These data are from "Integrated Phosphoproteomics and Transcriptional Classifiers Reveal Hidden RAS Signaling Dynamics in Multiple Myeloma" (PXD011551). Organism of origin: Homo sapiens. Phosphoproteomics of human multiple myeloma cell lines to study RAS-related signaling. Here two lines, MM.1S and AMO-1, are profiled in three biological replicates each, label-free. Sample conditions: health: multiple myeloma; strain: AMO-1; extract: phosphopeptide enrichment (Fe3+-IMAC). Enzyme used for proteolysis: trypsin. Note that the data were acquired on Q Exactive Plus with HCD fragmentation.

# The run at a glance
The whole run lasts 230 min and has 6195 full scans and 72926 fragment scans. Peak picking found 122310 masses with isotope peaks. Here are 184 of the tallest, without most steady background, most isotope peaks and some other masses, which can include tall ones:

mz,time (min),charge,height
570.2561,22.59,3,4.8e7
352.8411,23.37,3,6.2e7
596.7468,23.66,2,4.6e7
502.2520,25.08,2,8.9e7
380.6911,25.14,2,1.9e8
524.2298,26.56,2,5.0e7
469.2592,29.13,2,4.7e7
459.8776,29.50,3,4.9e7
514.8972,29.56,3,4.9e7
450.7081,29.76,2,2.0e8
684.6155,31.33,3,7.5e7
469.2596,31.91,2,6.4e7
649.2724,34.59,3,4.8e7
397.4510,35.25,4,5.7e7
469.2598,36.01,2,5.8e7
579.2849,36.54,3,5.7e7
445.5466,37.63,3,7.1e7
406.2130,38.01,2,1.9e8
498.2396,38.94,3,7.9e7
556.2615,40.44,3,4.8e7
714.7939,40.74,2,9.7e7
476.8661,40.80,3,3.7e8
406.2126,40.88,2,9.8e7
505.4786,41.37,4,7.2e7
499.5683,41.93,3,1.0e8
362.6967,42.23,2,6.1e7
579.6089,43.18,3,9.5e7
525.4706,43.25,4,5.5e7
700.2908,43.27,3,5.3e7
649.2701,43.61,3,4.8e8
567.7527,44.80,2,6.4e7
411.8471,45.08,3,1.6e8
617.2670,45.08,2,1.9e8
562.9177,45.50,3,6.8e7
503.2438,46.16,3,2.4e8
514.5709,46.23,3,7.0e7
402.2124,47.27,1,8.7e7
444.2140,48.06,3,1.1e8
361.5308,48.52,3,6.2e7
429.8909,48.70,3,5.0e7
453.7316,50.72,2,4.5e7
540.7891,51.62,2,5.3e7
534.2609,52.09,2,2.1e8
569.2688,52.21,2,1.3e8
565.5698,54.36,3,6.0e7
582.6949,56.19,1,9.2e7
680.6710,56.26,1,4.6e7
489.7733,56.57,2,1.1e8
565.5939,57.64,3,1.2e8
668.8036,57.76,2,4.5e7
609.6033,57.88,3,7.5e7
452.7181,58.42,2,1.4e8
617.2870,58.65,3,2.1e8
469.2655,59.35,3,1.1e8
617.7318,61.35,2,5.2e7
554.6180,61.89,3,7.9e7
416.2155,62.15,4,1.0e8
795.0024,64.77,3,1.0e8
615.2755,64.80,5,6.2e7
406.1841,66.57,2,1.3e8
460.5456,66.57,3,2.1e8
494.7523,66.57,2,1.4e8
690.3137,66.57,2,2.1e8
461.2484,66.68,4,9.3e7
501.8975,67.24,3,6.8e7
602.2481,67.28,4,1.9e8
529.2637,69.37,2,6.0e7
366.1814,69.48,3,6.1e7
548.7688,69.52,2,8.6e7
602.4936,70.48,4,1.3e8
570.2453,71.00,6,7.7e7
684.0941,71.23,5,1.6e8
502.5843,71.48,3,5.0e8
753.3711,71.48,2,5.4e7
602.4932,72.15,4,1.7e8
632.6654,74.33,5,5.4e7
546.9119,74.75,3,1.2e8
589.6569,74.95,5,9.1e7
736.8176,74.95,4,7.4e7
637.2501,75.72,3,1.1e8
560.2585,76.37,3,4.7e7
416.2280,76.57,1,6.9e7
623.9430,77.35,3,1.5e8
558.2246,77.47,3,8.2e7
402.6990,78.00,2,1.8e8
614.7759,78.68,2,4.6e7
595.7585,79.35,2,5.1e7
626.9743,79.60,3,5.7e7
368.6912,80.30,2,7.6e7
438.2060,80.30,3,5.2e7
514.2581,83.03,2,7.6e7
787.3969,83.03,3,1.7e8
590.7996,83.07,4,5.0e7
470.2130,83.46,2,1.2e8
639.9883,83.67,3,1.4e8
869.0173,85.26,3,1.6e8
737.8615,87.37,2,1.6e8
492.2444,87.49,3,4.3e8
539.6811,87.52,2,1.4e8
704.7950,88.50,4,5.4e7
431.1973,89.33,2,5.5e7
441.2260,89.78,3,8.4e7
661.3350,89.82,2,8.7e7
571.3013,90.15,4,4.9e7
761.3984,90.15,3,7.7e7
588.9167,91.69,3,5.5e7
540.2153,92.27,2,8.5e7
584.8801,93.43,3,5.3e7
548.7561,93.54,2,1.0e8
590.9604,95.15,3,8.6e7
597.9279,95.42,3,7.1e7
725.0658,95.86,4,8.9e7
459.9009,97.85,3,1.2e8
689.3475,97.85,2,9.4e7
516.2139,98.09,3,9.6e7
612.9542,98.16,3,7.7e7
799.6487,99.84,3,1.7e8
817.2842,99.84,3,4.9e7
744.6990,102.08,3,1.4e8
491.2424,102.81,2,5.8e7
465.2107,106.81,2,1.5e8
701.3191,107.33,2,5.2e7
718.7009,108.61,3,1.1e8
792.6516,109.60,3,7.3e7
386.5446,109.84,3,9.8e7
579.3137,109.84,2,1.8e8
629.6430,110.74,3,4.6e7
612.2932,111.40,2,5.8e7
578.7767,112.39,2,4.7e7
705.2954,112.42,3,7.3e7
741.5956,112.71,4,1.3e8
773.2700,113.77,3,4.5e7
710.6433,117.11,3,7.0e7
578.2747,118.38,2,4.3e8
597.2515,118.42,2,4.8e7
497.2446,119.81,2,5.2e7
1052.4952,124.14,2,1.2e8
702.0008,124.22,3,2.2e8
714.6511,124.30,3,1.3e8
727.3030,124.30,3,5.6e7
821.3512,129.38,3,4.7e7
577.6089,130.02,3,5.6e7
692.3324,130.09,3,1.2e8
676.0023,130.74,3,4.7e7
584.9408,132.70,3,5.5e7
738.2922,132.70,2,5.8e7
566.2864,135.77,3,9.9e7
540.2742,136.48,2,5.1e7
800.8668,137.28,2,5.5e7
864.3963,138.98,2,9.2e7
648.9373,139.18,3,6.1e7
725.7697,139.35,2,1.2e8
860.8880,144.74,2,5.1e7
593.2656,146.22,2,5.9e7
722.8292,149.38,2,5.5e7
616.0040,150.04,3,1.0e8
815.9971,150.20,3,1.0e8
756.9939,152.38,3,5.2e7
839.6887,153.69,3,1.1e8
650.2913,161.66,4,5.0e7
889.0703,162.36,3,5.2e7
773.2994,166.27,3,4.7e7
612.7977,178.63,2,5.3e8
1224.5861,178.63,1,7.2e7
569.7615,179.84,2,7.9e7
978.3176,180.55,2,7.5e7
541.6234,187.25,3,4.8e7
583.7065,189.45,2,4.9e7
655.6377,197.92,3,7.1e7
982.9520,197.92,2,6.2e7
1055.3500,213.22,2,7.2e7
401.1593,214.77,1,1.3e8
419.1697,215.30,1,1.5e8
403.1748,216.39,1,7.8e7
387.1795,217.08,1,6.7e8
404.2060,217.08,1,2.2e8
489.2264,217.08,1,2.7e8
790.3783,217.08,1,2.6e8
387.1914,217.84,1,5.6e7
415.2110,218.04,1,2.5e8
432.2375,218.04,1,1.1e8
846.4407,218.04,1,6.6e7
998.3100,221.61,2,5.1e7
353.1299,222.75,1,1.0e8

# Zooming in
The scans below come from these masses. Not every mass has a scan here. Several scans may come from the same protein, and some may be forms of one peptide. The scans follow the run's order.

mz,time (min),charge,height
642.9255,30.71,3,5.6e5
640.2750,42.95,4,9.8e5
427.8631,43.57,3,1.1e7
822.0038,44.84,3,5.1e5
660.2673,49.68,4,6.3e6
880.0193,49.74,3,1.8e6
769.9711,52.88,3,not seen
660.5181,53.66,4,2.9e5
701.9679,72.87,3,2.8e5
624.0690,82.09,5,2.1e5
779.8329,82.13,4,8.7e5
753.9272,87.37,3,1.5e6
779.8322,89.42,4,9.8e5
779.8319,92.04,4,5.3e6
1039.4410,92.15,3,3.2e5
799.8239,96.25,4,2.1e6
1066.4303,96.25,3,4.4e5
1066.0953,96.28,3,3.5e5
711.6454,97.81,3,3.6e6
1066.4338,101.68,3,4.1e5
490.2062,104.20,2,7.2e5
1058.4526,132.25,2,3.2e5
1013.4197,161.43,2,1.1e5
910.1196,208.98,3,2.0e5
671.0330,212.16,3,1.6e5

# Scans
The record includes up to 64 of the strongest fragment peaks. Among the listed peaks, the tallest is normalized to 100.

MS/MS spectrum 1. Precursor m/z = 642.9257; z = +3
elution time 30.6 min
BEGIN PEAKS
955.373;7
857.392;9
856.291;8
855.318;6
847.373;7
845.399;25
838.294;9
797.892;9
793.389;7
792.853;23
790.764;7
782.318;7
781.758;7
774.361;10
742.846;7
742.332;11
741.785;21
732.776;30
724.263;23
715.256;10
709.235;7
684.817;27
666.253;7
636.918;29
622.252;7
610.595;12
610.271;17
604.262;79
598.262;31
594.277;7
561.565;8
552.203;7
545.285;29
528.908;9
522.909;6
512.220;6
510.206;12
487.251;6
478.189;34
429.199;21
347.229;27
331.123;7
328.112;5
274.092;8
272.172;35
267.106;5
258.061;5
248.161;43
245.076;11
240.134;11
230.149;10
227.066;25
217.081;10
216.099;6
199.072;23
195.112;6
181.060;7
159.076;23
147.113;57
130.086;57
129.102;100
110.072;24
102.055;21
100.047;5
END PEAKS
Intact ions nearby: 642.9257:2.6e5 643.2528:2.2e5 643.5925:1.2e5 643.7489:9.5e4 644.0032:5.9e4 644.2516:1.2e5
Peak annotations:
147.113	y1 +K
248.161	y2 +T
347.229	y3 +V
561.565	y14+++
245.076	b2 +ED
856.291	b7
790.764	b13++
129.102	y1-H2O
130.086	y1-NH3
230.149	y2-H2O
774.361	y7-H3PO4
855.318	y7-NH3
845.399	y8-H3PO4
487.251	y9-H3PO4++
684.817	y12-H3PO4++
742.332	y13-H3PO4++
782.318	y13-H2O++
792.853	y14-H3PO4++
227.066	b2-H2O
328.112	b3-H2O
709.235	b6-H2O
838.294	b7-H2O
724.263	b12-H2O++
741.785	b13-H3PO4++
781.758	b13-H2O++
102.055	a1
217.081	a2
610.271	p-H3PO4+++
636.918	p-H2O+++
267.106	int(HE)
110.072	H immonium
Plausible peptides:
1. EDTDHEEKAS(+79.97)NEDVTK (99%)
From: PC4 and SFRS1-interacting protein (PSIP1, O75475)

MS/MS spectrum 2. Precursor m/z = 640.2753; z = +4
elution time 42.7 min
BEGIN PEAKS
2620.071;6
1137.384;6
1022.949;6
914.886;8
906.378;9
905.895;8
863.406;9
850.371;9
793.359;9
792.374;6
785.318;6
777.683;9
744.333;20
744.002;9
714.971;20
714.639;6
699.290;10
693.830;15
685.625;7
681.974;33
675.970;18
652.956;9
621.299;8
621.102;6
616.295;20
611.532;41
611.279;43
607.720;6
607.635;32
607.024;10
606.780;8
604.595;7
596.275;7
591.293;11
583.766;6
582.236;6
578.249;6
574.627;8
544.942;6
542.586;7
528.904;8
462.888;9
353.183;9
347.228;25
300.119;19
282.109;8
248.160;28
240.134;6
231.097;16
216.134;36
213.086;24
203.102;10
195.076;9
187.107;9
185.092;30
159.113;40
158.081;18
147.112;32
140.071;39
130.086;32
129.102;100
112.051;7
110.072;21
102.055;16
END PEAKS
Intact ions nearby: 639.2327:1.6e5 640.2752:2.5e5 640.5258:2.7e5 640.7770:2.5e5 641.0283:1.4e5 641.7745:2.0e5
Compared with scan 1, this peptide measures about 631.32 Da heavier. Recurring here: scan 1's y1, y2 and y3.
Peak annotations:
147.112	y1 +K
248.160	y2 +T
347.228	y3 +V
591.293	y5 +ED
792.374	y7 +SN
863.406	y8 +A
693.830	y12++
462.888	y12+++
685.625	y17+++
714.639	y18+++ +S
231.097	b2 +ET
129.102	y1-H2O
130.086	y1-NH3
616.295	y11-H2O++
850.371	y15-H3PO4++
914.886	y16-H3PO4++
213.086	b2-H2O
300.119	b3-H2O
744.333	b7-NH3
102.055	a1
203.102	a2
110.072	H immonium
Plausible peptides:
1. ETSVSKEDT(+79.97)DHEEKASNEDVTK (90%)
From: PC4 and SFRS1-interacting protein (PSIP1, O75475)

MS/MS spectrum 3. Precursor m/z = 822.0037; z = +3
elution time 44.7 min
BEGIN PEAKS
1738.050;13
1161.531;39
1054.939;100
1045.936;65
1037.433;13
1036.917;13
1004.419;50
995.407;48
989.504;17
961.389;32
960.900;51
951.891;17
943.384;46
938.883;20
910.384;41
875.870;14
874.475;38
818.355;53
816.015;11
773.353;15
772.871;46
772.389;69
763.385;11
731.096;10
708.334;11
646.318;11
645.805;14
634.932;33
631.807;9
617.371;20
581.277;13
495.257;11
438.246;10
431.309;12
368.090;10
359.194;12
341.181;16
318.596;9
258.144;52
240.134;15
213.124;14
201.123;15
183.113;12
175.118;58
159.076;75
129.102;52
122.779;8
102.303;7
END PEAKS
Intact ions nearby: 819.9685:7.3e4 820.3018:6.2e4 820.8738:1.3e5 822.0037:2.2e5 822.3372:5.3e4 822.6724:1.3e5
Peak annotations:
175.118	y1 +R
431.309	y3 +KK
617.371	y5 +GE
874.475	y7 +QE
989.504	y8 +D
495.257	y8++
1161.531	y10 +GD
581.277	y10++
645.805	y11++ +E
818.355	y14++ +SEE
875.870	y15++ +D
159.076	b2 +TG
258.144	b3 +V
359.194	b4 +T
910.384	y16-H3PO4++
960.900	y17-H3PO4++
1004.419	y18-H3PO4++
1054.939	y19-H3PO4++
240.134	b3-H2O
341.181	b4-H2O
183.113	int(VT-H2O)
201.123	int(VT)
Plausible peptides:
1. TGVTSTS(+79.97)DSEEEGDDQEGEKKR (95%)
From: PC4 and SFRS1-interacting protein (PSIP1, O75475)

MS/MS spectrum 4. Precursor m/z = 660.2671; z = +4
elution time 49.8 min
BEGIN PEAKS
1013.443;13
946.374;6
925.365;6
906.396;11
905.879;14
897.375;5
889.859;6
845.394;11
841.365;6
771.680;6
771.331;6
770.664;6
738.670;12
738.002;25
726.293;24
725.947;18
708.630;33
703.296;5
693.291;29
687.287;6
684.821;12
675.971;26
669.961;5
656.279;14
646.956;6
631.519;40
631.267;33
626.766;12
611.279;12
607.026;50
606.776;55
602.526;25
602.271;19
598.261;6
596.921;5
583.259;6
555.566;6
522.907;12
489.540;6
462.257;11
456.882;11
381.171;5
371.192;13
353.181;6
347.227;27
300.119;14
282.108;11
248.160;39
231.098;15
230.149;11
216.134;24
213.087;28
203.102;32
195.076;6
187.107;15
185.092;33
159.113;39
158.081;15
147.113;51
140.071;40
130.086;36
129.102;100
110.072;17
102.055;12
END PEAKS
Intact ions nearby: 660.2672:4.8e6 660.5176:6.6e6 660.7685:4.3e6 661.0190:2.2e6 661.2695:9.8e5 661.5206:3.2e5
Peak annotations:
147.113	y1 +K
248.160	y2 +T
347.227	y3 +V
462.257	y4 +D
489.540	y12+++
231.098	b2 +ET
129.102	y1-H2O
130.086	y1-NH3
230.149	y2-H2O
845.394	y8-H3PO4
925.365	y8-H2O
656.279	y11-H2O++
684.821	y12-H3PO4++
213.087	b2-H2O
300.119	b3-H2O
102.055	a1
203.102	a2
110.072	H immonium
Plausible peptides:
1. ETSVS(+79.97)KEDTDHEEKAS(+79.97)NEDVTK (40%)
2. ETS(+79.97)VSKEDTDHEEKAS(+79.97)NEDVTK (30%)
3. ETSVSKEDT(+79.97)DHEEKAS(+79.97)NEDVTK (15%)
The fragments leave the site open.
From: PC4 and SFRS1-interacting protein (PSIP1, O75475)

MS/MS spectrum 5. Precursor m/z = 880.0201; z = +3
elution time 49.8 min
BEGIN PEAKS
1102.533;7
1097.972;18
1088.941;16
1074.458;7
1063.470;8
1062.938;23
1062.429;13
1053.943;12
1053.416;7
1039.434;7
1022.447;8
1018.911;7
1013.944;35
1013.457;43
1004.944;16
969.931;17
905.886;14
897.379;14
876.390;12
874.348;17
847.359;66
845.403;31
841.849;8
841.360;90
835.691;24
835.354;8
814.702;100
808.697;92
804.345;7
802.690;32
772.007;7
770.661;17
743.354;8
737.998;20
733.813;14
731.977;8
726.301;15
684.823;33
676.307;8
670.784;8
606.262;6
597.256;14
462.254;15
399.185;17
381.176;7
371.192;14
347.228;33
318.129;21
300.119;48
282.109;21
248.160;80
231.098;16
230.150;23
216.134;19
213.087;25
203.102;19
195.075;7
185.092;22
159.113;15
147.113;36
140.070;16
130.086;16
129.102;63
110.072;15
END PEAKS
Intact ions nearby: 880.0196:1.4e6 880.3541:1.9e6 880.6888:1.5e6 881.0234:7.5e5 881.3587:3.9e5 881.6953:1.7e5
Against scan 2, this peptide measures about 79.97 Da heavier. The peaks in common include that scan's b2, y1, y2 and y3. Shifted by that mass, divided by the ion's charge: scan 2's y12++ to 733.813.
Peak annotations:
147.113	y1 +K
248.160	y2 +T
347.228	y3 +V
462.254	y4 +D
733.813	y12++
231.098	b2 +ET
318.129	b3 +S
876.390	b8
129.102	y1-H2O
130.086	y1-NH3
230.150	y2-H2O
845.403	y8-H3PO4
1102.533	y10-H3PO4
684.823	y12-H3PO4++
1062.429	y18-H3PO4++
213.087	b2-H2O
300.119	b3-H2O
399.185	b4-H2O
743.354	b7-H2O
1074.458	b10-H3PO4
606.262	b11-H3PO4++
670.784	b12-H3PO4++
203.102	a2
847.359	p-H3PO4+++
874.348	p-NH3+++
216.134	int(SK)
110.072	H immonium
1062.938	y18-H3PO4++ isotope
Plausible peptides:
1. ETSVSKEDT(+79.97)DHEEKAS(+79.97)NEDVTK (60%)
2. ETSVS(+79.97)KEDTDHEEKAS(+79.97)NEDVTK (35%)
The fragments leave the site open.
From: PC4 and SFRS1-interacting protein (PSIP1, O75475)

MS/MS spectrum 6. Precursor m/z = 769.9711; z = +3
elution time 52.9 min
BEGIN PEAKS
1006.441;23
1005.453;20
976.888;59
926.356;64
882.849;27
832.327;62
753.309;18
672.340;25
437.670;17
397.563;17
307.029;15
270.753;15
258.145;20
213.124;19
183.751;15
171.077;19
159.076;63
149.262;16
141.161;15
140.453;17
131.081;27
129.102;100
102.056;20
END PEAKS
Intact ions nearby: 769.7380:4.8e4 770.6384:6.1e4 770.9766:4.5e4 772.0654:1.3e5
Peak annotations:
1005.453	y9
159.076	b2 +TG
258.145	b3 +V
129.102	y1-H2O
832.327	y15-H3PO4++
882.849	y16-H3PO4++
926.356	y17-H3PO4++
976.888	y18-H3PO4++
131.081	a2
102.056	E immonium
Plausible peptides:
1. TGVTSTS(+79.97)DSEEEGDDQEGEKK (45%)
2. TGVTSTSDS(+79.97)EEEGDDQEGEKK (35%)
3. TGVTST(+79.97)SDSEEEGDDQEGEKK (5%)
The fragments leave the site open.
From: PC4 and SFRS1-interacting protein (PSIP1, O75475)

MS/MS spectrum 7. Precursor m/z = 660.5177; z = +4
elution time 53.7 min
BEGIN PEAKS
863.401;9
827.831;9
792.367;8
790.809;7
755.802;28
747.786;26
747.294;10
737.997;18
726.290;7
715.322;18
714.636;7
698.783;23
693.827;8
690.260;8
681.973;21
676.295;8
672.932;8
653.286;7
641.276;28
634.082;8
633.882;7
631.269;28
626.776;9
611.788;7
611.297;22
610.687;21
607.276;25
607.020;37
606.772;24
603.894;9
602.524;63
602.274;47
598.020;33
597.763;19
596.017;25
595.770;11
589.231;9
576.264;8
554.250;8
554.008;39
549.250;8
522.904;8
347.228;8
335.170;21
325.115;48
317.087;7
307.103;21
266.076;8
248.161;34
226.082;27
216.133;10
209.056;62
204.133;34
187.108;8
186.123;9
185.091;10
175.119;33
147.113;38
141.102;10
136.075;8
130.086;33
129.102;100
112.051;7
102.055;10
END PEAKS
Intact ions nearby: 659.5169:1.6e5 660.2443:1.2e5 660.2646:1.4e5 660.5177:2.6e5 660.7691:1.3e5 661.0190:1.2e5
Peak annotations:
147.113	y1 +K
248.161	y2 +T
347.228	y3 +V
792.367	y7
863.401	y8 +A
693.827	y12++
714.636	y18+++
129.102	y1-H2O
130.086	y1-NH3
102.055	a1
Plausible peptides:
1. ETS(+79.97)VS(+79.97)KEDTDHEEKASNEDVTK as its M+1 isotope (30%)
2. ET(+79.97)SVS(+79.97)KEDTDHEEKASNEDVTK as its M+1 isotope (20%)
3. ET(+79.97)S(+79.97)VSKEDTDHEEKASNEDVTK as its M+1 isotope (15%)
4. ETS(+79.97)VSKEDT(+79.97)DHEEKASNEDVTK as its M+1 isotope (10%)
The fragments leave the site open.
From: PC4 and SFRS1-interacting protein (PSIP1, O75475), if the peptide is right

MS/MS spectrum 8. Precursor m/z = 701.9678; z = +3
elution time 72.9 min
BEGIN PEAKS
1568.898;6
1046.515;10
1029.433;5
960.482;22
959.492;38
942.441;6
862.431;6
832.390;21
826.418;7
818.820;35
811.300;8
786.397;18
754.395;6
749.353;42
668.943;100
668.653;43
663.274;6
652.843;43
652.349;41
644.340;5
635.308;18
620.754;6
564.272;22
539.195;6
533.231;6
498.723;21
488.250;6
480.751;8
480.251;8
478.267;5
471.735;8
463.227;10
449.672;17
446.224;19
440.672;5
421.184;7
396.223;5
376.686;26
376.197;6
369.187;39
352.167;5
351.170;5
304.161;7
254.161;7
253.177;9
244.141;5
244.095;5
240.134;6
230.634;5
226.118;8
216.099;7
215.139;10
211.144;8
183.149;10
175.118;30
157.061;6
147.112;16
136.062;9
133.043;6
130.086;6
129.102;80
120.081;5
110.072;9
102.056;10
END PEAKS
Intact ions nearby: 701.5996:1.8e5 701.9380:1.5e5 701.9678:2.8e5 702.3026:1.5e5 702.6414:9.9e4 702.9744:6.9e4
Peak annotations:
175.118	y1 +R
376.197	y4 +GSG
463.227	y5 +S
564.272	y6 +T
635.308	y7 +A
749.353	y8 +N
862.431	y9 +L
959.492	y10 +P
480.251	y10++
1046.515	y11 +S
244.141	b2 +RS
539.195	b5 +S(+79.97)GA
811.300	b8 +TGN
449.672	b9++ +S
471.735	y10-NH3++
440.672	b9-H2O++
396.223	int(PLNA)
133.043	C(cam) immonium
480.751	y10++ isotope
Plausible peptides:
1. RSS(+79.97)GATGNSC(+57.02)SPLNATSGSGR (75%)
2. RS(+79.97)SGATGNSC(+57.02)SPLNATSGSGR (15%)
3. RSSGAT(+79.97)GNSC(+57.02)SPLNATSGSGR (5%)
The fragments leave the site open.
From: Spindle and centriole-associated protein 1 (SPICE1, Q8N0Z3)

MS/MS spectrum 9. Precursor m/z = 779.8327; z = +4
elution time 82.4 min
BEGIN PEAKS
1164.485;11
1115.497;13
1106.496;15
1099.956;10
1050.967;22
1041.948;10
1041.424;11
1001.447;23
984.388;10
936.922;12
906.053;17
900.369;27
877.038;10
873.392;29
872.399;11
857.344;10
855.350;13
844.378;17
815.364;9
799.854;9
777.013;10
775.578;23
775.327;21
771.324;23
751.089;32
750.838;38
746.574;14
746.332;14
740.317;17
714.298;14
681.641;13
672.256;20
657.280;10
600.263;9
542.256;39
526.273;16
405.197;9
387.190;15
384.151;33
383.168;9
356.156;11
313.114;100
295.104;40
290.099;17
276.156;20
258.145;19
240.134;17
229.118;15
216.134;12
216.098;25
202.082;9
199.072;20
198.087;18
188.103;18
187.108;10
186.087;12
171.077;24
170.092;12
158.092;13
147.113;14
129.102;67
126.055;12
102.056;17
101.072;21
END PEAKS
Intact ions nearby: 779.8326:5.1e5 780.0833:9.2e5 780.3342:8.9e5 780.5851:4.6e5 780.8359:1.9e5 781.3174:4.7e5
Peak annotations:
147.113	y1 +K
276.156	y2 +E
405.197	y3 +E
542.256	y4 +H
657.280	y5 +D
857.344	y14++
1164.485	y19++
877.038	y22+++ +SDV
906.053	y23+++ +S
216.098	b2 +QS
129.102	y1-H2O
258.145	y2-H2O
387.190	y3-H2O
740.317	y6-H3PO4
855.350	y7-H3PO4
984.388	y8-H3PO4
600.263	y10-H3PO4++
872.399	y15-H3PO4++
936.922	y16-H3PO4++
1001.447	y17-H3PO4++
1041.424	y17-H2O++
1115.497	y19-H3PO4++
198.087	b2-H2O
199.072	b2-NH3
313.114	b3-NH3
383.168	b4-H2O
384.151	b4-NH3
672.256	b7-H2O
771.324	b8-H2O
900.369	b9-H2O
101.072	a1
188.103	a2
775.327	p-H2O++++
775.578	p-NH3++++
158.092	int(NA-CO)
186.087	int(NA)
187.108	int(SV)
202.082	int(SN)
216.134	int(SK)
229.118	int(VE)
290.099	int(SSD)
102.056	E immonium
Plausible peptides:
1. QSNASSDVEVEEKETSVSKEDT(+79.97)DHEEK (90%)
2. QSNASSDVEVEEKETSVS(+79.97)KEDTDHEEK (10%)
The fragments leave the site open.
From: PC4 and SFRS1-interacting protein (PSIP1, O75475)

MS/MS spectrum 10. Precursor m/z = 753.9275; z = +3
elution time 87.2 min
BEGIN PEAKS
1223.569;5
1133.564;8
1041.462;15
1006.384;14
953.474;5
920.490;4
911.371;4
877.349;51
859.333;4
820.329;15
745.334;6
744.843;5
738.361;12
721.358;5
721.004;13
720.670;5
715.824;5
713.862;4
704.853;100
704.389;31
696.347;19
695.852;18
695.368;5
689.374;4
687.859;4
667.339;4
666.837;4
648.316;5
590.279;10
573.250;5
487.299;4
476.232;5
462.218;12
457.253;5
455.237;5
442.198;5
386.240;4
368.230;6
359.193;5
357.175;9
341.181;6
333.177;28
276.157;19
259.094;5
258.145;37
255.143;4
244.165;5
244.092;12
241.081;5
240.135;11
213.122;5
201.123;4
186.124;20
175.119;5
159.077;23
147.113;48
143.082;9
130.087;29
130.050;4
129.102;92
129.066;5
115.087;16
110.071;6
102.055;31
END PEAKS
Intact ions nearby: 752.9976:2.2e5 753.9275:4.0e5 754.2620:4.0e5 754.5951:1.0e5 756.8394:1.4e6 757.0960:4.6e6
Peak annotations:
147.113	y1 +K
276.157	y2 +E
333.177	y3 +G
462.218	y4 +E
590.279	y5 +Q
820.329	y7 +DD
877.349	y8 +G
1006.384	y9 +E
159.077	b2 +TG
258.145	b3 +V
359.193	b4 +T
129.102	y1-H2O
130.087	y1-NH3
573.250	y5-NH3
859.333	y8-H2O
240.135	b3-H2O
341.181	b4-H2O
102.055	E immonium
Plausible peptides:
1. TGVTSTS(+79.97)DS(+79.97)EEEGDDQEGEK (35%)
2. TGVTST(+79.97)SDS(+79.97)EEEGDDQEGEK (15%)
3. TGVTST(+79.97)S(+79.97)DSEEEGDDQEGEK (15%)
4. TGVTS(+79.97)TSDS(+79.97)EEEGDDQEGEK (10%)
The fragments leave the site open.
From: PC4 and SFRS1-interacting protein (PSIP1, O75475), if the peptide is right

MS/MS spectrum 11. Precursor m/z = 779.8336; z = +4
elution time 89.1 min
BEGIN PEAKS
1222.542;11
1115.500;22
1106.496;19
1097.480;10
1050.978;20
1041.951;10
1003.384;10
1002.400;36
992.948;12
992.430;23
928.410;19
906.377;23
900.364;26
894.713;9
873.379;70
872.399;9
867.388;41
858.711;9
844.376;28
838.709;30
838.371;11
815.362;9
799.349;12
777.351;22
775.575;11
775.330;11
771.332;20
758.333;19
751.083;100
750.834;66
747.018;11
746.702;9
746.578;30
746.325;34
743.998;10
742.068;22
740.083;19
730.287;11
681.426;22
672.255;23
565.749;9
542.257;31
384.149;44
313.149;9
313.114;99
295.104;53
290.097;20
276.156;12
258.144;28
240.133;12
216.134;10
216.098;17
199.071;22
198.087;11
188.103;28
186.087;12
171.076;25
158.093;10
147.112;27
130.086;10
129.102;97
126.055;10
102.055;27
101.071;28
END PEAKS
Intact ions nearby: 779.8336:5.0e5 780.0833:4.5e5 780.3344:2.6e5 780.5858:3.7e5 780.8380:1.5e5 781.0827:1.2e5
Peak annotations:
147.112	y1 +K
276.156	y2 +E
542.257	y4 +HE
758.333	y6 +TD
1002.400	y8 +ED
565.749	y9++ +K
216.098	b2 +QS
129.102	y1-H2O
130.086	y1-NH3
258.144	y2-H2O
872.399	y15-H3PO4++
1050.978	y18-H3PO4++
1115.500	y19-H3PO4++
1222.542	y21-H3PO4++
198.087	b2-H2O
199.071	b2-NH3
313.114	b3-NH3
384.149	b4-NH3
672.255	b7-H2O
771.332	b8-H2O
900.364	b9-H2O
101.071	a1
188.103	a2
775.330	p-H2O++++
775.575	p-NH3++++
290.097	int(SSD)
102.055	E immonium
Plausible peptides:
1. QSNASSDVEVEEKETS(+79.97)VSKEDTDHEEK (40%)
2. QSNASSDVEVEEKETSVS(+79.97)KEDTDHEEK (30%)
3. QSNASSDVEVEEKET(+79.97)SVSKEDTDHEEK (15%)
The fragments leave the site open.
From: PC4 and SFRS1-interacting protein (PSIP1, O75475)

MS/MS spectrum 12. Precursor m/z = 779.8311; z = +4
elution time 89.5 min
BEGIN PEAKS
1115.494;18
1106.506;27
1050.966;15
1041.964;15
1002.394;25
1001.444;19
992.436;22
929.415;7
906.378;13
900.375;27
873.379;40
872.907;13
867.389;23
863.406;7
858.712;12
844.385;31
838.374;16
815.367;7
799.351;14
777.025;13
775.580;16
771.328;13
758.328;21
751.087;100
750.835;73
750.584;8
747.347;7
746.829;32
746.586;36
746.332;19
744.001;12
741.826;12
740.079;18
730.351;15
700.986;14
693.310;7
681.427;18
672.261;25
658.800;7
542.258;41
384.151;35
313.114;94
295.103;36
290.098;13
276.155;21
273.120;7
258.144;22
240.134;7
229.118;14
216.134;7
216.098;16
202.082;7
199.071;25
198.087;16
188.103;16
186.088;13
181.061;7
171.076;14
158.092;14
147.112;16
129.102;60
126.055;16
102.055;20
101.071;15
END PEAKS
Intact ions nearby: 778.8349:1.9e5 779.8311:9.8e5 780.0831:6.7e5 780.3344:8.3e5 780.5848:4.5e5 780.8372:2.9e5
The same precursor as scan 9, but 7 min later. A modification may sit on another residue here, which would move the fragments between the two sites. The peaks in common include scan 9's b2, y1, y2 and y4.
Peak annotations:
147.112	y1 +K
276.155	y2 +E
542.258	y4 +HE
758.328	y6 +TD
1002.394	y8 +ED
658.800	y11++ +VSK
216.098	b2 +QS
129.102	y1-H2O
258.144	y2-H2O
1001.444	y17-H3PO4++
1050.966	y18-H3PO4++
1115.494	y19-H3PO4++
198.087	b2-H2O
199.071	b2-NH3
313.114	b3-NH3
384.151	b4-NH3
672.261	b7-H2O
771.328	b8-H2O
900.375	b9-H2O
693.310	b13-H2O++
101.071	a1
188.103	a2
775.580	p-NH3++++
273.120	int(SNA)
290.098	int(SSD)
102.055	E immonium
Plausible peptides:
1. QSNASSDVEVEEKETS(+79.97)VSKEDTDHEEK (75%)
2. QSNASSDVEVEEKETSVS(+79.97)KEDTDHEEK (10%)
The fragments leave the site open.
From: PC4 and SFRS1-interacting protein (PSIP1, O75475)

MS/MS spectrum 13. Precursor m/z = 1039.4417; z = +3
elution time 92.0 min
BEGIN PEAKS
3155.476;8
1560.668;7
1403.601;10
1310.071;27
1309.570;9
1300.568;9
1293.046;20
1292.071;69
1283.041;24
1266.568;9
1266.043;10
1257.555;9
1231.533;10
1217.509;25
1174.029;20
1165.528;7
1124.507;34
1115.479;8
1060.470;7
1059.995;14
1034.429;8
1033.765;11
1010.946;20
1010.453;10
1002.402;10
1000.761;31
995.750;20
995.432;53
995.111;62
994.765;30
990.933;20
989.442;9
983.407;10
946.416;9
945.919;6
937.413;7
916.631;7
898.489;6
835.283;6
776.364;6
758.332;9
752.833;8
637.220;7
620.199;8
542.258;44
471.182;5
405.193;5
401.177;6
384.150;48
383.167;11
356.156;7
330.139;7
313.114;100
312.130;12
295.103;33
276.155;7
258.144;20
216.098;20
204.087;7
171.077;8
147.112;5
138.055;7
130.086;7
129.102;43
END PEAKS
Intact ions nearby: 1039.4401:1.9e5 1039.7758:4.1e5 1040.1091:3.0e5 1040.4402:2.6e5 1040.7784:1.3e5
Same neutral mass as scan 9, in a different charge state, but 10 min later. A modification may sit on another residue here, which would move the fragments between the two sites. The peaks in common include scan 9's b2, y1, y2, y3 and y4.
Peak annotations:
147.112	y1 +K
276.155	y2 +E
405.193	y3 +E
542.258	y4 +H
758.332	y6 +TD
1002.402	y8 +ED
1217.509	y10 +SK
1403.601	y12 +SV
752.833	y13++ +T
945.919	y16++ +EKE
1010.453	y17++ +E
1059.995	y18++ +V
1124.507	y19++ +E
1174.029	y20++ +V
1231.533	y21++ +D
216.098	b2 +QS
330.139	b3 +N
401.177	b4 +A
129.102	y1-H2O
130.086	y1-NH3
258.144	y2-H2O
937.413	y16-NH3++
1165.528	y20-NH3++
1266.043	y22-H3PO4++
1309.570	y23-H3PO4++
312.130	b3-H2O
313.114	b3-NH3
383.167	b4-H2O
384.150	b4-NH3
471.182	b5-NH3
1033.765	p-NH3+++
946.416	y16++ isotope
Plausible peptides:
1. QSNASS(+79.97)DVEVEEKETSVSKEDTDHEEK (95%)
From: PC4 and SFRS1-interacting protein (PSIP1, O75475)

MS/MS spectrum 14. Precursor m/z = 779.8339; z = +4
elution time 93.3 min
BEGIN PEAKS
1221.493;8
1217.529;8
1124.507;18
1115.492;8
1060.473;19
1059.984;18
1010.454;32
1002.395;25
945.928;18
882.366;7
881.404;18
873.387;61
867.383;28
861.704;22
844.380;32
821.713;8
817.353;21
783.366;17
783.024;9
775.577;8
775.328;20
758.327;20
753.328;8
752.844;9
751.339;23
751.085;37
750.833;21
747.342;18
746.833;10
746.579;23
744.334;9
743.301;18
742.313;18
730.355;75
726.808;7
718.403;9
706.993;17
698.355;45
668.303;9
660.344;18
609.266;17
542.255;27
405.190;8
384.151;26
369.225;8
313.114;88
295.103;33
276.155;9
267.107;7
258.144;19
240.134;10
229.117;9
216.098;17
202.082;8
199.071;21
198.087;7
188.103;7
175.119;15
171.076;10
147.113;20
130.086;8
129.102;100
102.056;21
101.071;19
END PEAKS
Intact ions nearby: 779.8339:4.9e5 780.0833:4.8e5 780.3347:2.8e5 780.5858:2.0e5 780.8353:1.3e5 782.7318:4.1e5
Same neutral mass as scan 13, in a different charge state. A modification may sit on another residue here, which would move the fragments between the two sites. Recurring here: scan 13's y6, y8, y10, y13++, y16++, y17++, y18++ and y19++.
Peak annotations:
147.113	y1 +K
276.155	y2 +E
405.190	y3 +E
542.255	y4 +H
758.327	y6 +TD
1002.395	y8 +ED
1217.529	y10 +SK
609.266	y10++
752.844	y13++ +TSV
817.353	y14++ +E
881.404	y15++ +K
945.928	y16++ +E
1010.454	y17++ +E
1059.984	y18++ +V
706.993	y18+++
1124.507	y19++ +E
783.024	y20+++ +V
216.098	b2 +QS
742.313	b13++
129.102	y1-H2O
130.086	y1-NH3
258.144	y2-H2O
744.334	y13-NH3++
1115.492	y19-H2O++
198.087	b2-H2O
199.071	b2-NH3
313.114	b3-NH3
384.151	b4-NH3
1221.493	b22-H2O++
101.071	a1
188.103	a2
775.328	p-H2O++++
775.577	p-NH3++++
202.082	int(SN)
229.117	int(VE)
267.107	int(HE)
102.056	E immonium
Plausible peptides:
1. QSNAS(+79.97)SDVEVEEKETSVSKEDTDHEEK (55%)
2. QSNASS(+79.97)DVEVEEKETSVSKEDTDHEEK (45%)
The fragments leave the site open.
From: PC4 and SFRS1-interacting protein (PSIP1, O75475)

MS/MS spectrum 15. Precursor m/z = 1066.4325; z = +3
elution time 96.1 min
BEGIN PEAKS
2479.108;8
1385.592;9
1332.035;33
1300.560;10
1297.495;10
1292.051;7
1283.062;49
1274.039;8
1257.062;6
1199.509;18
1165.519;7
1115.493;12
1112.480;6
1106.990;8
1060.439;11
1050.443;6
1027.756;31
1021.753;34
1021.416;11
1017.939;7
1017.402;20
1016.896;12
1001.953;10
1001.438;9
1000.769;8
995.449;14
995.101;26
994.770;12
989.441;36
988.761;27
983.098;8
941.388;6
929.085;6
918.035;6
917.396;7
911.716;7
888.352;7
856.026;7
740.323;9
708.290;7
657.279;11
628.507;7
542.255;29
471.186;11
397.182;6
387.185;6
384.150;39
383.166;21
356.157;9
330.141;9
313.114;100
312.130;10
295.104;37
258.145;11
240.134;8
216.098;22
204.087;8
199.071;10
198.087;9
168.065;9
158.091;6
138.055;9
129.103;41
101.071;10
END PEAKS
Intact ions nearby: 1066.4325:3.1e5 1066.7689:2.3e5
Peak annotations:
542.255	y4
657.279	y5 +D
1297.495	y10
1050.443	y17++
216.098	b2 +QS
330.141	b3 +N
129.103	y1-H2O
258.145	y2-H2O
387.185	y3-H2O
740.323	y6-H3PO4
1112.480	y9-H3PO4
1199.509	y10-H3PO4
1001.438	y17-H3PO4++
1115.493	y19-H3PO4++
198.087	b2-H2O
199.071	b2-NH3
312.130	b3-H2O
313.114	b3-NH3
383.166	b4-H2O
384.150	b4-NH3
471.186	b5-NH3
941.388	b17-H2O++
101.071	a1
Plausible peptides:
1. QSNASS(+79.97)DVEVEEKETSVSKEDT(+79.97)DHEEK as its M+1 isotope (75%)
2. QSNAS(+79.97)SDVEVEEKETSVSKEDT(+79.97)DHEEK as its M+1 isotope (10%)
The fragments leave the site open.
From: PC4 and SFRS1-interacting protein (PSIP1, O75475)

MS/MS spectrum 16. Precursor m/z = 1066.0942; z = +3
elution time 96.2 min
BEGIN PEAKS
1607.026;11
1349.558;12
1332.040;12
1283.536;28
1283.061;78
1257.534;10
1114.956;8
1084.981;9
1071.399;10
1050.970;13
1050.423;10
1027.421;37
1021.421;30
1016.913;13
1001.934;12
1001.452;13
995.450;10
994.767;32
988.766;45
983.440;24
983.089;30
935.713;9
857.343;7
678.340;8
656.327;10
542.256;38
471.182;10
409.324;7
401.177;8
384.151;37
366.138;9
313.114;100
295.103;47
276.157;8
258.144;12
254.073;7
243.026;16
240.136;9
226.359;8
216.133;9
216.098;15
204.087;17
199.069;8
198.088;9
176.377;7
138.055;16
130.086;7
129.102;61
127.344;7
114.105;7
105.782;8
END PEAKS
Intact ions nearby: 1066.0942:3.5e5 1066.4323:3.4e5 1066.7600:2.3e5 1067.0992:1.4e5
Peak annotations:
276.157	y2 +EK
542.256	y4 +HE
216.098	b2 +QS
401.177	b4 +NA
857.343	b15++
129.102	y1-H2O
130.086	y1-NH3
258.144	y2-H2O
1001.452	y17-H3PO4++
1050.970	y18-H3PO4++
1349.558	y23-H3PO4++
198.088	b2-H2O
199.069	b2-NH3
313.114	b3-NH3
384.151	b4-NH3
471.182	b5-NH3
Plausible peptides:
1. QSNASS(+79.97)DVEVEEKETSVS(+79.97)KEDTDHEEK (30%)
2. QSNASS(+79.97)DVEVEEKETSVSKEDT(+79.97)DHEEK (20%)
3. QSNASS(+79.97)DVEVEEKETS(+79.97)VSKEDTDHEEK (15%)
4. QSNASS(+79.97)DVEVEEKET(+79.97)SVSKEDTDHEEK (10%)
The fragments leave the site open.
From: PC4 and SFRS1-interacting protein (PSIP1, O75475), if the peptide is right

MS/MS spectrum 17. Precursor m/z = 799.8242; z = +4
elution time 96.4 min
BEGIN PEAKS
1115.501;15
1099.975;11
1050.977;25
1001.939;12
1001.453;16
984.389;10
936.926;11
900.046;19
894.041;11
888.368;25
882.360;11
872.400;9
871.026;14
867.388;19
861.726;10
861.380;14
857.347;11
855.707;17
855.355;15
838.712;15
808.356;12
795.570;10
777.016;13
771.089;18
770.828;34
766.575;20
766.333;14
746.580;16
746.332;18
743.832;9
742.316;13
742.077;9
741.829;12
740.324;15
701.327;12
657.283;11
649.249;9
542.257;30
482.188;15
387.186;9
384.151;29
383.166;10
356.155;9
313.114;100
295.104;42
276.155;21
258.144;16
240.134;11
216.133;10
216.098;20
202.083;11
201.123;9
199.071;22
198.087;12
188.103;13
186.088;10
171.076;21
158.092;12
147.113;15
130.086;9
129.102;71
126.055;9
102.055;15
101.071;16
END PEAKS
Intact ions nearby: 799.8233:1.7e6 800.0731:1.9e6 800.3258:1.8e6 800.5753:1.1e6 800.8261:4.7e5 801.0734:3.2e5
Against scan 13, the neutral mass is about 79.96 Da heavier. Recurring here: scan 13's b2, y1, y2 and y4. Shifted by that mass, divided by the ion's charge: scan 13's y18++ to 1099.975.
Peak annotations:
147.113	y1 +K
276.155	y2 +E
542.257	y4 +HE
657.283	y5 +D
649.249	y10++
1099.975	y18++
216.098	b2 +QS
857.347	b15++
129.102	y1-H2O
130.086	y1-NH3
258.144	y2-H2O
387.186	y3-H2O
740.324	y6-H3PO4
855.355	y7-H3PO4
984.389	y8-H3PO4
743.832	y13-H3PO4++
872.400	y15-H3PO4++
936.926	y16-H3PO4++
1001.453	y17-H3PO4++
1050.977	y18-H3PO4++
1115.501	y19-H3PO4++
198.087	b2-H2O
199.071	b2-NH3
313.114	b3-NH3
383.166	b4-H2O
384.151	b4-NH3
808.356	b15-H3PO4++
101.071	a1
188.103	a2
795.570	p-NH3++++
158.092	int(NA-CO)
186.088	int(NA)
202.083	int(SN)
216.133	int(SK)
102.055	E immonium
Plausible peptides:
1. QSNASS(+79.97)DVEVEEKETSVSKEDT(+79.97)DHEEK (50%)
2. QSNAS(+79.97)SDVEVEEKETSVSKEDT(+79.97)DHEEK (35%)
The fragments leave the site open.
From: PC4 and SFRS1-interacting protein (PSIP1, O75475)

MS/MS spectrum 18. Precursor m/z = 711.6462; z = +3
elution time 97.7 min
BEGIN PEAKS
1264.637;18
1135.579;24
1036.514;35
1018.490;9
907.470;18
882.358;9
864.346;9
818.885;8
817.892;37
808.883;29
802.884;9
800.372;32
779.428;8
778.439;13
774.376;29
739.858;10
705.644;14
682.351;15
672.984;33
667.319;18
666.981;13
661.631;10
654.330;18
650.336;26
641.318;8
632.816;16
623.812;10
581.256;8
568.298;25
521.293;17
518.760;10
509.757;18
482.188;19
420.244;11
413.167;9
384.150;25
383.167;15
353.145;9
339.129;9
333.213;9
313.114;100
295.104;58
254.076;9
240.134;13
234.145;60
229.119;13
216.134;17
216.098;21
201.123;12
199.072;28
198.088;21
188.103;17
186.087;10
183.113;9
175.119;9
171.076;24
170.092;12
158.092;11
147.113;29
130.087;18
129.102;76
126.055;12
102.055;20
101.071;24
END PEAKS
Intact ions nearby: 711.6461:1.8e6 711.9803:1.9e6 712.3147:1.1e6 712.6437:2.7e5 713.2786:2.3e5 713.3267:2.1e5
Compared with scan 13, this peptide measures about 983.39 Da lighter. Recurring here: scan 13's b2 and y1. Shifted by that mass, divided by the ion's charge: scan 13's y17++ to 518.760 (y9++ here), y18++ to 568.298 (y10++ here), y19++ to 632.816 (y11++ here), y20++ to 682.351 (y12++ here).
Peak annotations:
147.113	y1 +K
234.145	y2 +S
333.213	y3 +V
420.244	y4 +S
521.293	y5 +T
650.336	y6 +E
778.439	y7 +K
907.470	y8 +E
1036.514	y9 +E
518.760	y9++
1135.579	y10 +V
568.298	y10++
1264.637	y11 +E
632.816	y11++
682.351	y12++ +V
739.858	y13++ +D
216.098	b2 +QS
129.102	y1-H2O
130.087	y1-NH3
216.134	y2-H2O
509.757	y9-H2O++
623.812	y11-H2O++
774.376	y14-H3PO4++
817.892	y15-H3PO4++
198.088	b2-H2O
199.072	b2-NH3
313.114	b3-NH3
383.167	b4-H2O
384.150	b4-NH3
101.071	a1
188.103	a2
705.644	p-H2O+++
158.092	int(NA-CO)
186.087	int(NA)
201.123	int(VE-CO)
229.119	int(VE)
102.055	E immonium
Plausible peptides:
1. QSNASS(+79.97)DVEVEEKETSVSK (90%)
2. QSNAS(+79.97)SDVEVEEKETSVSK (10%)
The fragments leave the site open.
From: PC4 and SFRS1-interacting protein (PSIP1, O75475)

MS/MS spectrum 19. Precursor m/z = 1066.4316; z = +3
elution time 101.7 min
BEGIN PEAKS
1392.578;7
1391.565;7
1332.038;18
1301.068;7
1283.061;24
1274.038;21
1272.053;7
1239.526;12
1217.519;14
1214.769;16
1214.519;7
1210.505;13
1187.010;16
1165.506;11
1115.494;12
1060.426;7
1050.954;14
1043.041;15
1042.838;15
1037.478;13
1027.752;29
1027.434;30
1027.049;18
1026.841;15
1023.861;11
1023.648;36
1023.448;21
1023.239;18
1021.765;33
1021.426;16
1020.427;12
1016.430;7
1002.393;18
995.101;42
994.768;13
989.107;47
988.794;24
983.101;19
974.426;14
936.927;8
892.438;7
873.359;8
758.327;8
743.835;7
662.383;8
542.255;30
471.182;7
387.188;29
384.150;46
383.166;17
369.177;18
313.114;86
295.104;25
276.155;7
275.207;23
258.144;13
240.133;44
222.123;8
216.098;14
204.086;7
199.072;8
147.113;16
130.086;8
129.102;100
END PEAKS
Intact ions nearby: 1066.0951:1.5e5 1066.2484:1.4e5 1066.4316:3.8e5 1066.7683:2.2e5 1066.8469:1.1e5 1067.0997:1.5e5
Peak annotations:
147.113	y1 +K
276.155	y2 +E
542.255	y4 +HE
758.327	y6 +TD
873.359	y7 +D
1002.393	y8 +E
1217.519	y10 +SK
216.098	b2 +QS
129.102	y1-H2O
130.086	y1-NH3
258.144	y2-H2O
387.188	y3-H2O
743.835	y13-H3PO4++
936.927	y16-H3PO4++
1115.494	y19-H3PO4++
199.072	b2-NH3
313.114	b3-NH3
383.166	b4-H2O
384.150	b4-NH3
471.182	b5-NH3
1060.426	p-NH3+++
Plausible peptides:
1. QSNASS(+79.97)DVEVEEKETS(+79.97)VSKEDTDHEEK as its M+1 isotope (50%)
2. QSNASS(+79.97)DVEVEEKET(+79.97)SVSKEDTDHEEK as its M+1 isotope (30%)
3. QSNAS(+79.97)SDVEVEEKETS(+79.97)VSKEDTDHEEK as its M+1 isotope (5%)
The fragments leave the site open.
From: PC4 and SFRS1-interacting protein (PSIP1, O75475)

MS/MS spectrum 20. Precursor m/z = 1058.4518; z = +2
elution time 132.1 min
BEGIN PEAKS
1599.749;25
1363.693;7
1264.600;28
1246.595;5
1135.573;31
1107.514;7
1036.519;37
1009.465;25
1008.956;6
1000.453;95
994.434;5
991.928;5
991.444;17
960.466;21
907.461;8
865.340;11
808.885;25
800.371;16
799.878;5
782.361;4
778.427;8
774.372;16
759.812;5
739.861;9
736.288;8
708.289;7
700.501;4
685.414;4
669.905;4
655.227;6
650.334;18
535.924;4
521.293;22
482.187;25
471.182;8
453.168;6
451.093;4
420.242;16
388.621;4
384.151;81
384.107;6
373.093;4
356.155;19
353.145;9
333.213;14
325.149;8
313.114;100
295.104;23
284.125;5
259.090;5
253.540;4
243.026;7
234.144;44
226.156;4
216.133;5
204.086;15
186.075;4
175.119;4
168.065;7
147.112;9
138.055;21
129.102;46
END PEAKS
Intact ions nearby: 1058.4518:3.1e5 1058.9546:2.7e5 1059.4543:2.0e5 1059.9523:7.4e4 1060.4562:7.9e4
Relative to scan 18, this peptide measures about 17.03 Da lighter. Recurring here: scan 18's y3, y4, y5, y6, y7, y9, y10 and y13++.
Peak annotations:
147.112	y1 +K
234.144	y2 +S
333.213	y3 +V
420.242	y4 +S
521.293	y5 +T
650.334	y6 +E
778.427	y7 +K
1036.519	y9 +EE
1135.573	y10 +V
1363.693	y12 +VE
739.861	y13++ +D
313.114	b3 +(-17.03)-QSN
384.151	b4 +A
471.182	b5 +S
129.102	y1-H2O
216.133	y2-H2O
774.372	y14-H3PO4++
295.104	b3-H2O
453.168	b5-H2O
655.227	b7-H3PO4
356.155	a4
1009.465	p-H3PO4++
259.090	int(EE)
Plausible peptides:
1. (-17.03)-QSNASS(+79.97)DVEVEEKETSVSK (98%)
From: PC4 and SFRS1-interacting protein (PSIP1, O75475)

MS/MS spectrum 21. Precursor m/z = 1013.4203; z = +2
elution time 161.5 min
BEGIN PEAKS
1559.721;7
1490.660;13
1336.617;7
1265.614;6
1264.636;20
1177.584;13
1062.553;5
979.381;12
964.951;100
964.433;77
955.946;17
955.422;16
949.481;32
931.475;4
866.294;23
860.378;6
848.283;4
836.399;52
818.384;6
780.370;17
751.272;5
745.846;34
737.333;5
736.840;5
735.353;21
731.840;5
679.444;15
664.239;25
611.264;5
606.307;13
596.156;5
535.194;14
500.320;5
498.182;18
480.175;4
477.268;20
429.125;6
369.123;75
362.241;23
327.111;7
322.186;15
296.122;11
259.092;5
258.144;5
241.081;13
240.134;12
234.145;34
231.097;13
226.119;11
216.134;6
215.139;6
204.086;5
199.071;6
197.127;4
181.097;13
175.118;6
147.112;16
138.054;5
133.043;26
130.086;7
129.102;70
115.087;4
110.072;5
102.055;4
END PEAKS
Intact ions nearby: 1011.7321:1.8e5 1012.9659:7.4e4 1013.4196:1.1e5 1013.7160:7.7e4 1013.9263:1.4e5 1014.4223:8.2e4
Peak annotations:
147.112	y1 +K
234.145	y2 +S
362.241	y3 +K
477.268	y4 +D
606.307	y5 +E
735.353	y6 +E
836.399	y7 +T
949.481	y8 +I
1062.553	y9 +I
1177.584	y10 +D
1264.636	y11 +S
369.123	b3 +(-17.03)-QPC(+57.02)
129.102	y1-H2O
130.086	y1-NH3
216.134	y2-H2O
818.384	y7-H2O
931.475	y8-H2O
731.840	y13-H3PO4++
1559.721	y14-H3PO4
780.370	y14-H3PO4++
860.378	y15-H3PO4++
535.194	b5-H3PO4
664.239	b6-H3PO4
751.272	b7-H3PO4
866.294	b8-H3PO4
979.381	b9-H3PO4
181.097	a2
964.433	p-H3PO4++
197.127	int(IT-H2O)
215.139	int(IT)
231.097	int(TE)
241.081	int(EE-H2O)
259.092	int(EE)
596.156	int(PS(+79.97)ESD)
102.055	E immonium
133.043	C(cam) immonium
Plausible peptides:
1. (-17.03)-QPC(+57.02)PS(+79.97)ESDIITEEDKSK (95%)
2. (-17.03)-QPC(+57.02)PSES(+79.97)DIITEEDKSK (5%)
The fragments leave the site open.
From: PC4 and SFRS1-interacting protein (PSIP1, O75475)

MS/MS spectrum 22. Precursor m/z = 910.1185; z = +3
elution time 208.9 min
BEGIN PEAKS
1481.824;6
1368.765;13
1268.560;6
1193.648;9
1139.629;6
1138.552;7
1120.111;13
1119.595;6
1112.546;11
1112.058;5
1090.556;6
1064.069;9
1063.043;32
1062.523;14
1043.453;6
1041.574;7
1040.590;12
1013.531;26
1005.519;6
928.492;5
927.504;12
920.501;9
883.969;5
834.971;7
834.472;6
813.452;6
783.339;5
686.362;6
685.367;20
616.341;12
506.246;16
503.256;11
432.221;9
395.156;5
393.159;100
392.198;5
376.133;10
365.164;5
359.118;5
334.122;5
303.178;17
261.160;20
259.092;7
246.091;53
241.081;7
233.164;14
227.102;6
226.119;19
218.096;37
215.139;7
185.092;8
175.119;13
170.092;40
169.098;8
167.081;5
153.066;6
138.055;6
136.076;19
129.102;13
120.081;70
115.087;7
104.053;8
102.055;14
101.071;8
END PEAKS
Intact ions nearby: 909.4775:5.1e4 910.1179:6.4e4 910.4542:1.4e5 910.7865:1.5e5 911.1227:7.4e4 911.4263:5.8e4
Peak annotations:
175.119	y1 +R
303.178	y2 +Q
432.221	y3 +E
503.256	y4 +A
616.341	y5 +L
783.339	y6 +S(+79.97)
1138.552	y9 +LNK
1062.523	y19++
1112.058	y20++ +V
246.091	b2 +NM
393.159	b3 +F
506.246	b4 +L
685.367	y6-H3PO4
813.452	y7-H3PO4
927.504	y8-H3PO4
1040.590	y9-H3PO4
1368.765	y12-H3PO4
834.472	y15-H3PO4++
920.501	y17-H3PO4++
1013.531	y19-H3PO4++
376.133	b3-NH3
218.096	a2
365.164	a3
215.139	int(IT)
233.164	int(FL-CO)
261.160	int(FL)
359.118	int(GEGD)
392.198	int(MFL)
101.071	Q immonium
102.055	E immonium
104.053	M immonium
120.081	F immonium
834.971	y15-H3PO4++ isotope
Plausible peptides:
1. NMFLVGEGDSVITQVLNKS(+79.97)LAEQR (99%)
From: PC4 and SFRS1-interacting protein (PSIP1, O75475)

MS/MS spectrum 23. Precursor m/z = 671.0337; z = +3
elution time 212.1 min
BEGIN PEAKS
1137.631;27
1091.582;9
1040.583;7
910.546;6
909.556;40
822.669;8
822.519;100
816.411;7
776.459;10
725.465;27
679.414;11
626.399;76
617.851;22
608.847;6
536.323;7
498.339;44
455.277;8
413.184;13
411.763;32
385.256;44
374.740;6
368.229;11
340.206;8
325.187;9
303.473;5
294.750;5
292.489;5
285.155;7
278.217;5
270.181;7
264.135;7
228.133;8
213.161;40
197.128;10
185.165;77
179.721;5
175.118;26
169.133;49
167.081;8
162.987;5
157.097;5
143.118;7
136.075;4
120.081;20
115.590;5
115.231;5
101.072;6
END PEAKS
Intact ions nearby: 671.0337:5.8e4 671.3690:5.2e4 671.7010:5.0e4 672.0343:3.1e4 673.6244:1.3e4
Peak annotations:
175.118	y1 +R
385.256	y3 +PL
498.339	y4 +L
626.399	y5 +Q
725.465	y6 +V
822.519	y7 +P
411.763	y7++
909.556	y8 +S
455.277	y8++
1040.583	y9 +M
1137.631	y10 +P
617.851	y11++ +P
213.161	b2 +LV
270.181	b3 +G
368.229	y3-NH3
608.847	y11-H2O++
679.414	b7-H3PO4
776.459	b8-H3PO4
1091.582	b11-H3PO4
185.165	a2
157.097	int(VG)
169.133	int(PV-CO)
197.128	int(PV)
228.133	int(LN)
285.155	int(GLN)
325.187	int(PVQ)
413.184	int(PPMS)
101.072	Q immonium
Plausible peptides:
1. LVGLNLS(+79.97)PPMSPVQLPLR (99%)
From: Spindle and centriole-associated protein 1 (SPICE1, Q8N0Z3)

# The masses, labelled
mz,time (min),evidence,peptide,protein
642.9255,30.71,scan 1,EDTDHEEKAS(+79.97)NEDVTK,PSIP1
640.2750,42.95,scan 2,ETSVSKEDT(+79.97)DHEEKASNEDVTK,PSIP1
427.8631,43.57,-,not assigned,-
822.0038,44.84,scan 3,TGVTSTS(+79.97)DSEEEGDDQEGEKKR,PSIP1
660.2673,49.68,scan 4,ETSVS(+79.97)KEDTDHEEKAS(+79.97)NEDVTK (site uncertain),PSIP1
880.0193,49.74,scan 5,ETSVSKEDT(+79.97)DHEEKAS(+79.97)NEDVTK (site uncertain),PSIP1
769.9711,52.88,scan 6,TGVTSTS(+79.97)DSEEEGDDQEGEKK (site uncertain),PSIP1
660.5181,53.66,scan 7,ETS(+79.97)VS(+79.97)KEDTDHEEKASNEDVTK as its M+1 isotope (only a guess),"PSIP1, if the peptide is right"
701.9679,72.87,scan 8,RSS(+79.97)GATGNSC(+57.02)SPLNATSGSGR (site uncertain),SPICE1
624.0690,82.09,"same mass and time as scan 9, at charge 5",QSNASSDVEVEEKETSVSKEDT(+79.97)DHEEK (site uncertain),PSIP1
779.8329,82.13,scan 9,QSNASSDVEVEEKETSVSKEDT(+79.97)DHEEK (site uncertain),PSIP1
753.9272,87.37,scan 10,TGVTSTS(+79.97)DS(+79.97)EEEGDDQEGEK (only a guess),"PSIP1, if the peptide is right"
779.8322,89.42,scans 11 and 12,QSNASSDVEVEEKETS(+79.97)VSKEDTDHEEK (site uncertain),PSIP1
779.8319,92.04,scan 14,QSNAS(+79.97)SDVEVEEKETSVSKEDTDHEEK (site uncertain),PSIP1
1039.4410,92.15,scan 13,QSNASS(+79.97)DVEVEEKETSVSKEDTDHEEK,PSIP1
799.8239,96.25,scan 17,QSNASS(+79.97)DVEVEEKETSVSKEDT(+79.97)DHEEK (site uncertain),PSIP1
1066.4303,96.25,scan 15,QSNASS(+79.97)DVEVEEKETSVSKEDT(+79.97)DHEEK as its M+1 isotope (site uncertain),PSIP1
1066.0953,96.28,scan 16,QSNASS(+79.97)DVEVEEKETSVS(+79.97)KEDTDHEEK (only a guess),"PSIP1, if the peptide is right"
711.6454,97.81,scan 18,QSNASS(+79.97)DVEVEEKETSVSK (site uncertain),PSIP1
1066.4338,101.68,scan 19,QSNASS(+79.97)DVEVEEKETS(+79.97)VSKEDTDHEEK as its M+1 isotope (site uncertain),PSIP1
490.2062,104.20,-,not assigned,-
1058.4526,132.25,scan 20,(-17.03)-QSNASS(+79.97)DVEVEEKETSVSK,PSIP1
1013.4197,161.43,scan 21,(-17.03)-QPC(+57.02)PS(+79.97)ESDIITEEDKSK (site uncertain),PSIP1
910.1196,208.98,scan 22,NMFLVGEGDSVITQVLNKS(+79.97)LAEQR,PSIP1
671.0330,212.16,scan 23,LVGLNLS(+79.97)PPMSPVQLPLR,SPICE1

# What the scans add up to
- Scans 1, 2, 3, 4, 5, 6, 9, 11, 12, 13, 14, 15, 17, 18, 19, 20, 21 and 22: 8 peptides of PC4 and SFRS1-interacting protein (PSIP1, O75475). These scans cover residues 101-135, 202-218, 267-288 and 425-448 of its 530 residues. Scans 7, 10 and 16 may belong here too.
- Scans 8 and 23: 2 peptides of Spindle and centriole-associated protein 1 (SPICE1, Q8N0Z3). These scans cover residues 754-771 and 809-829 of its 855 residues.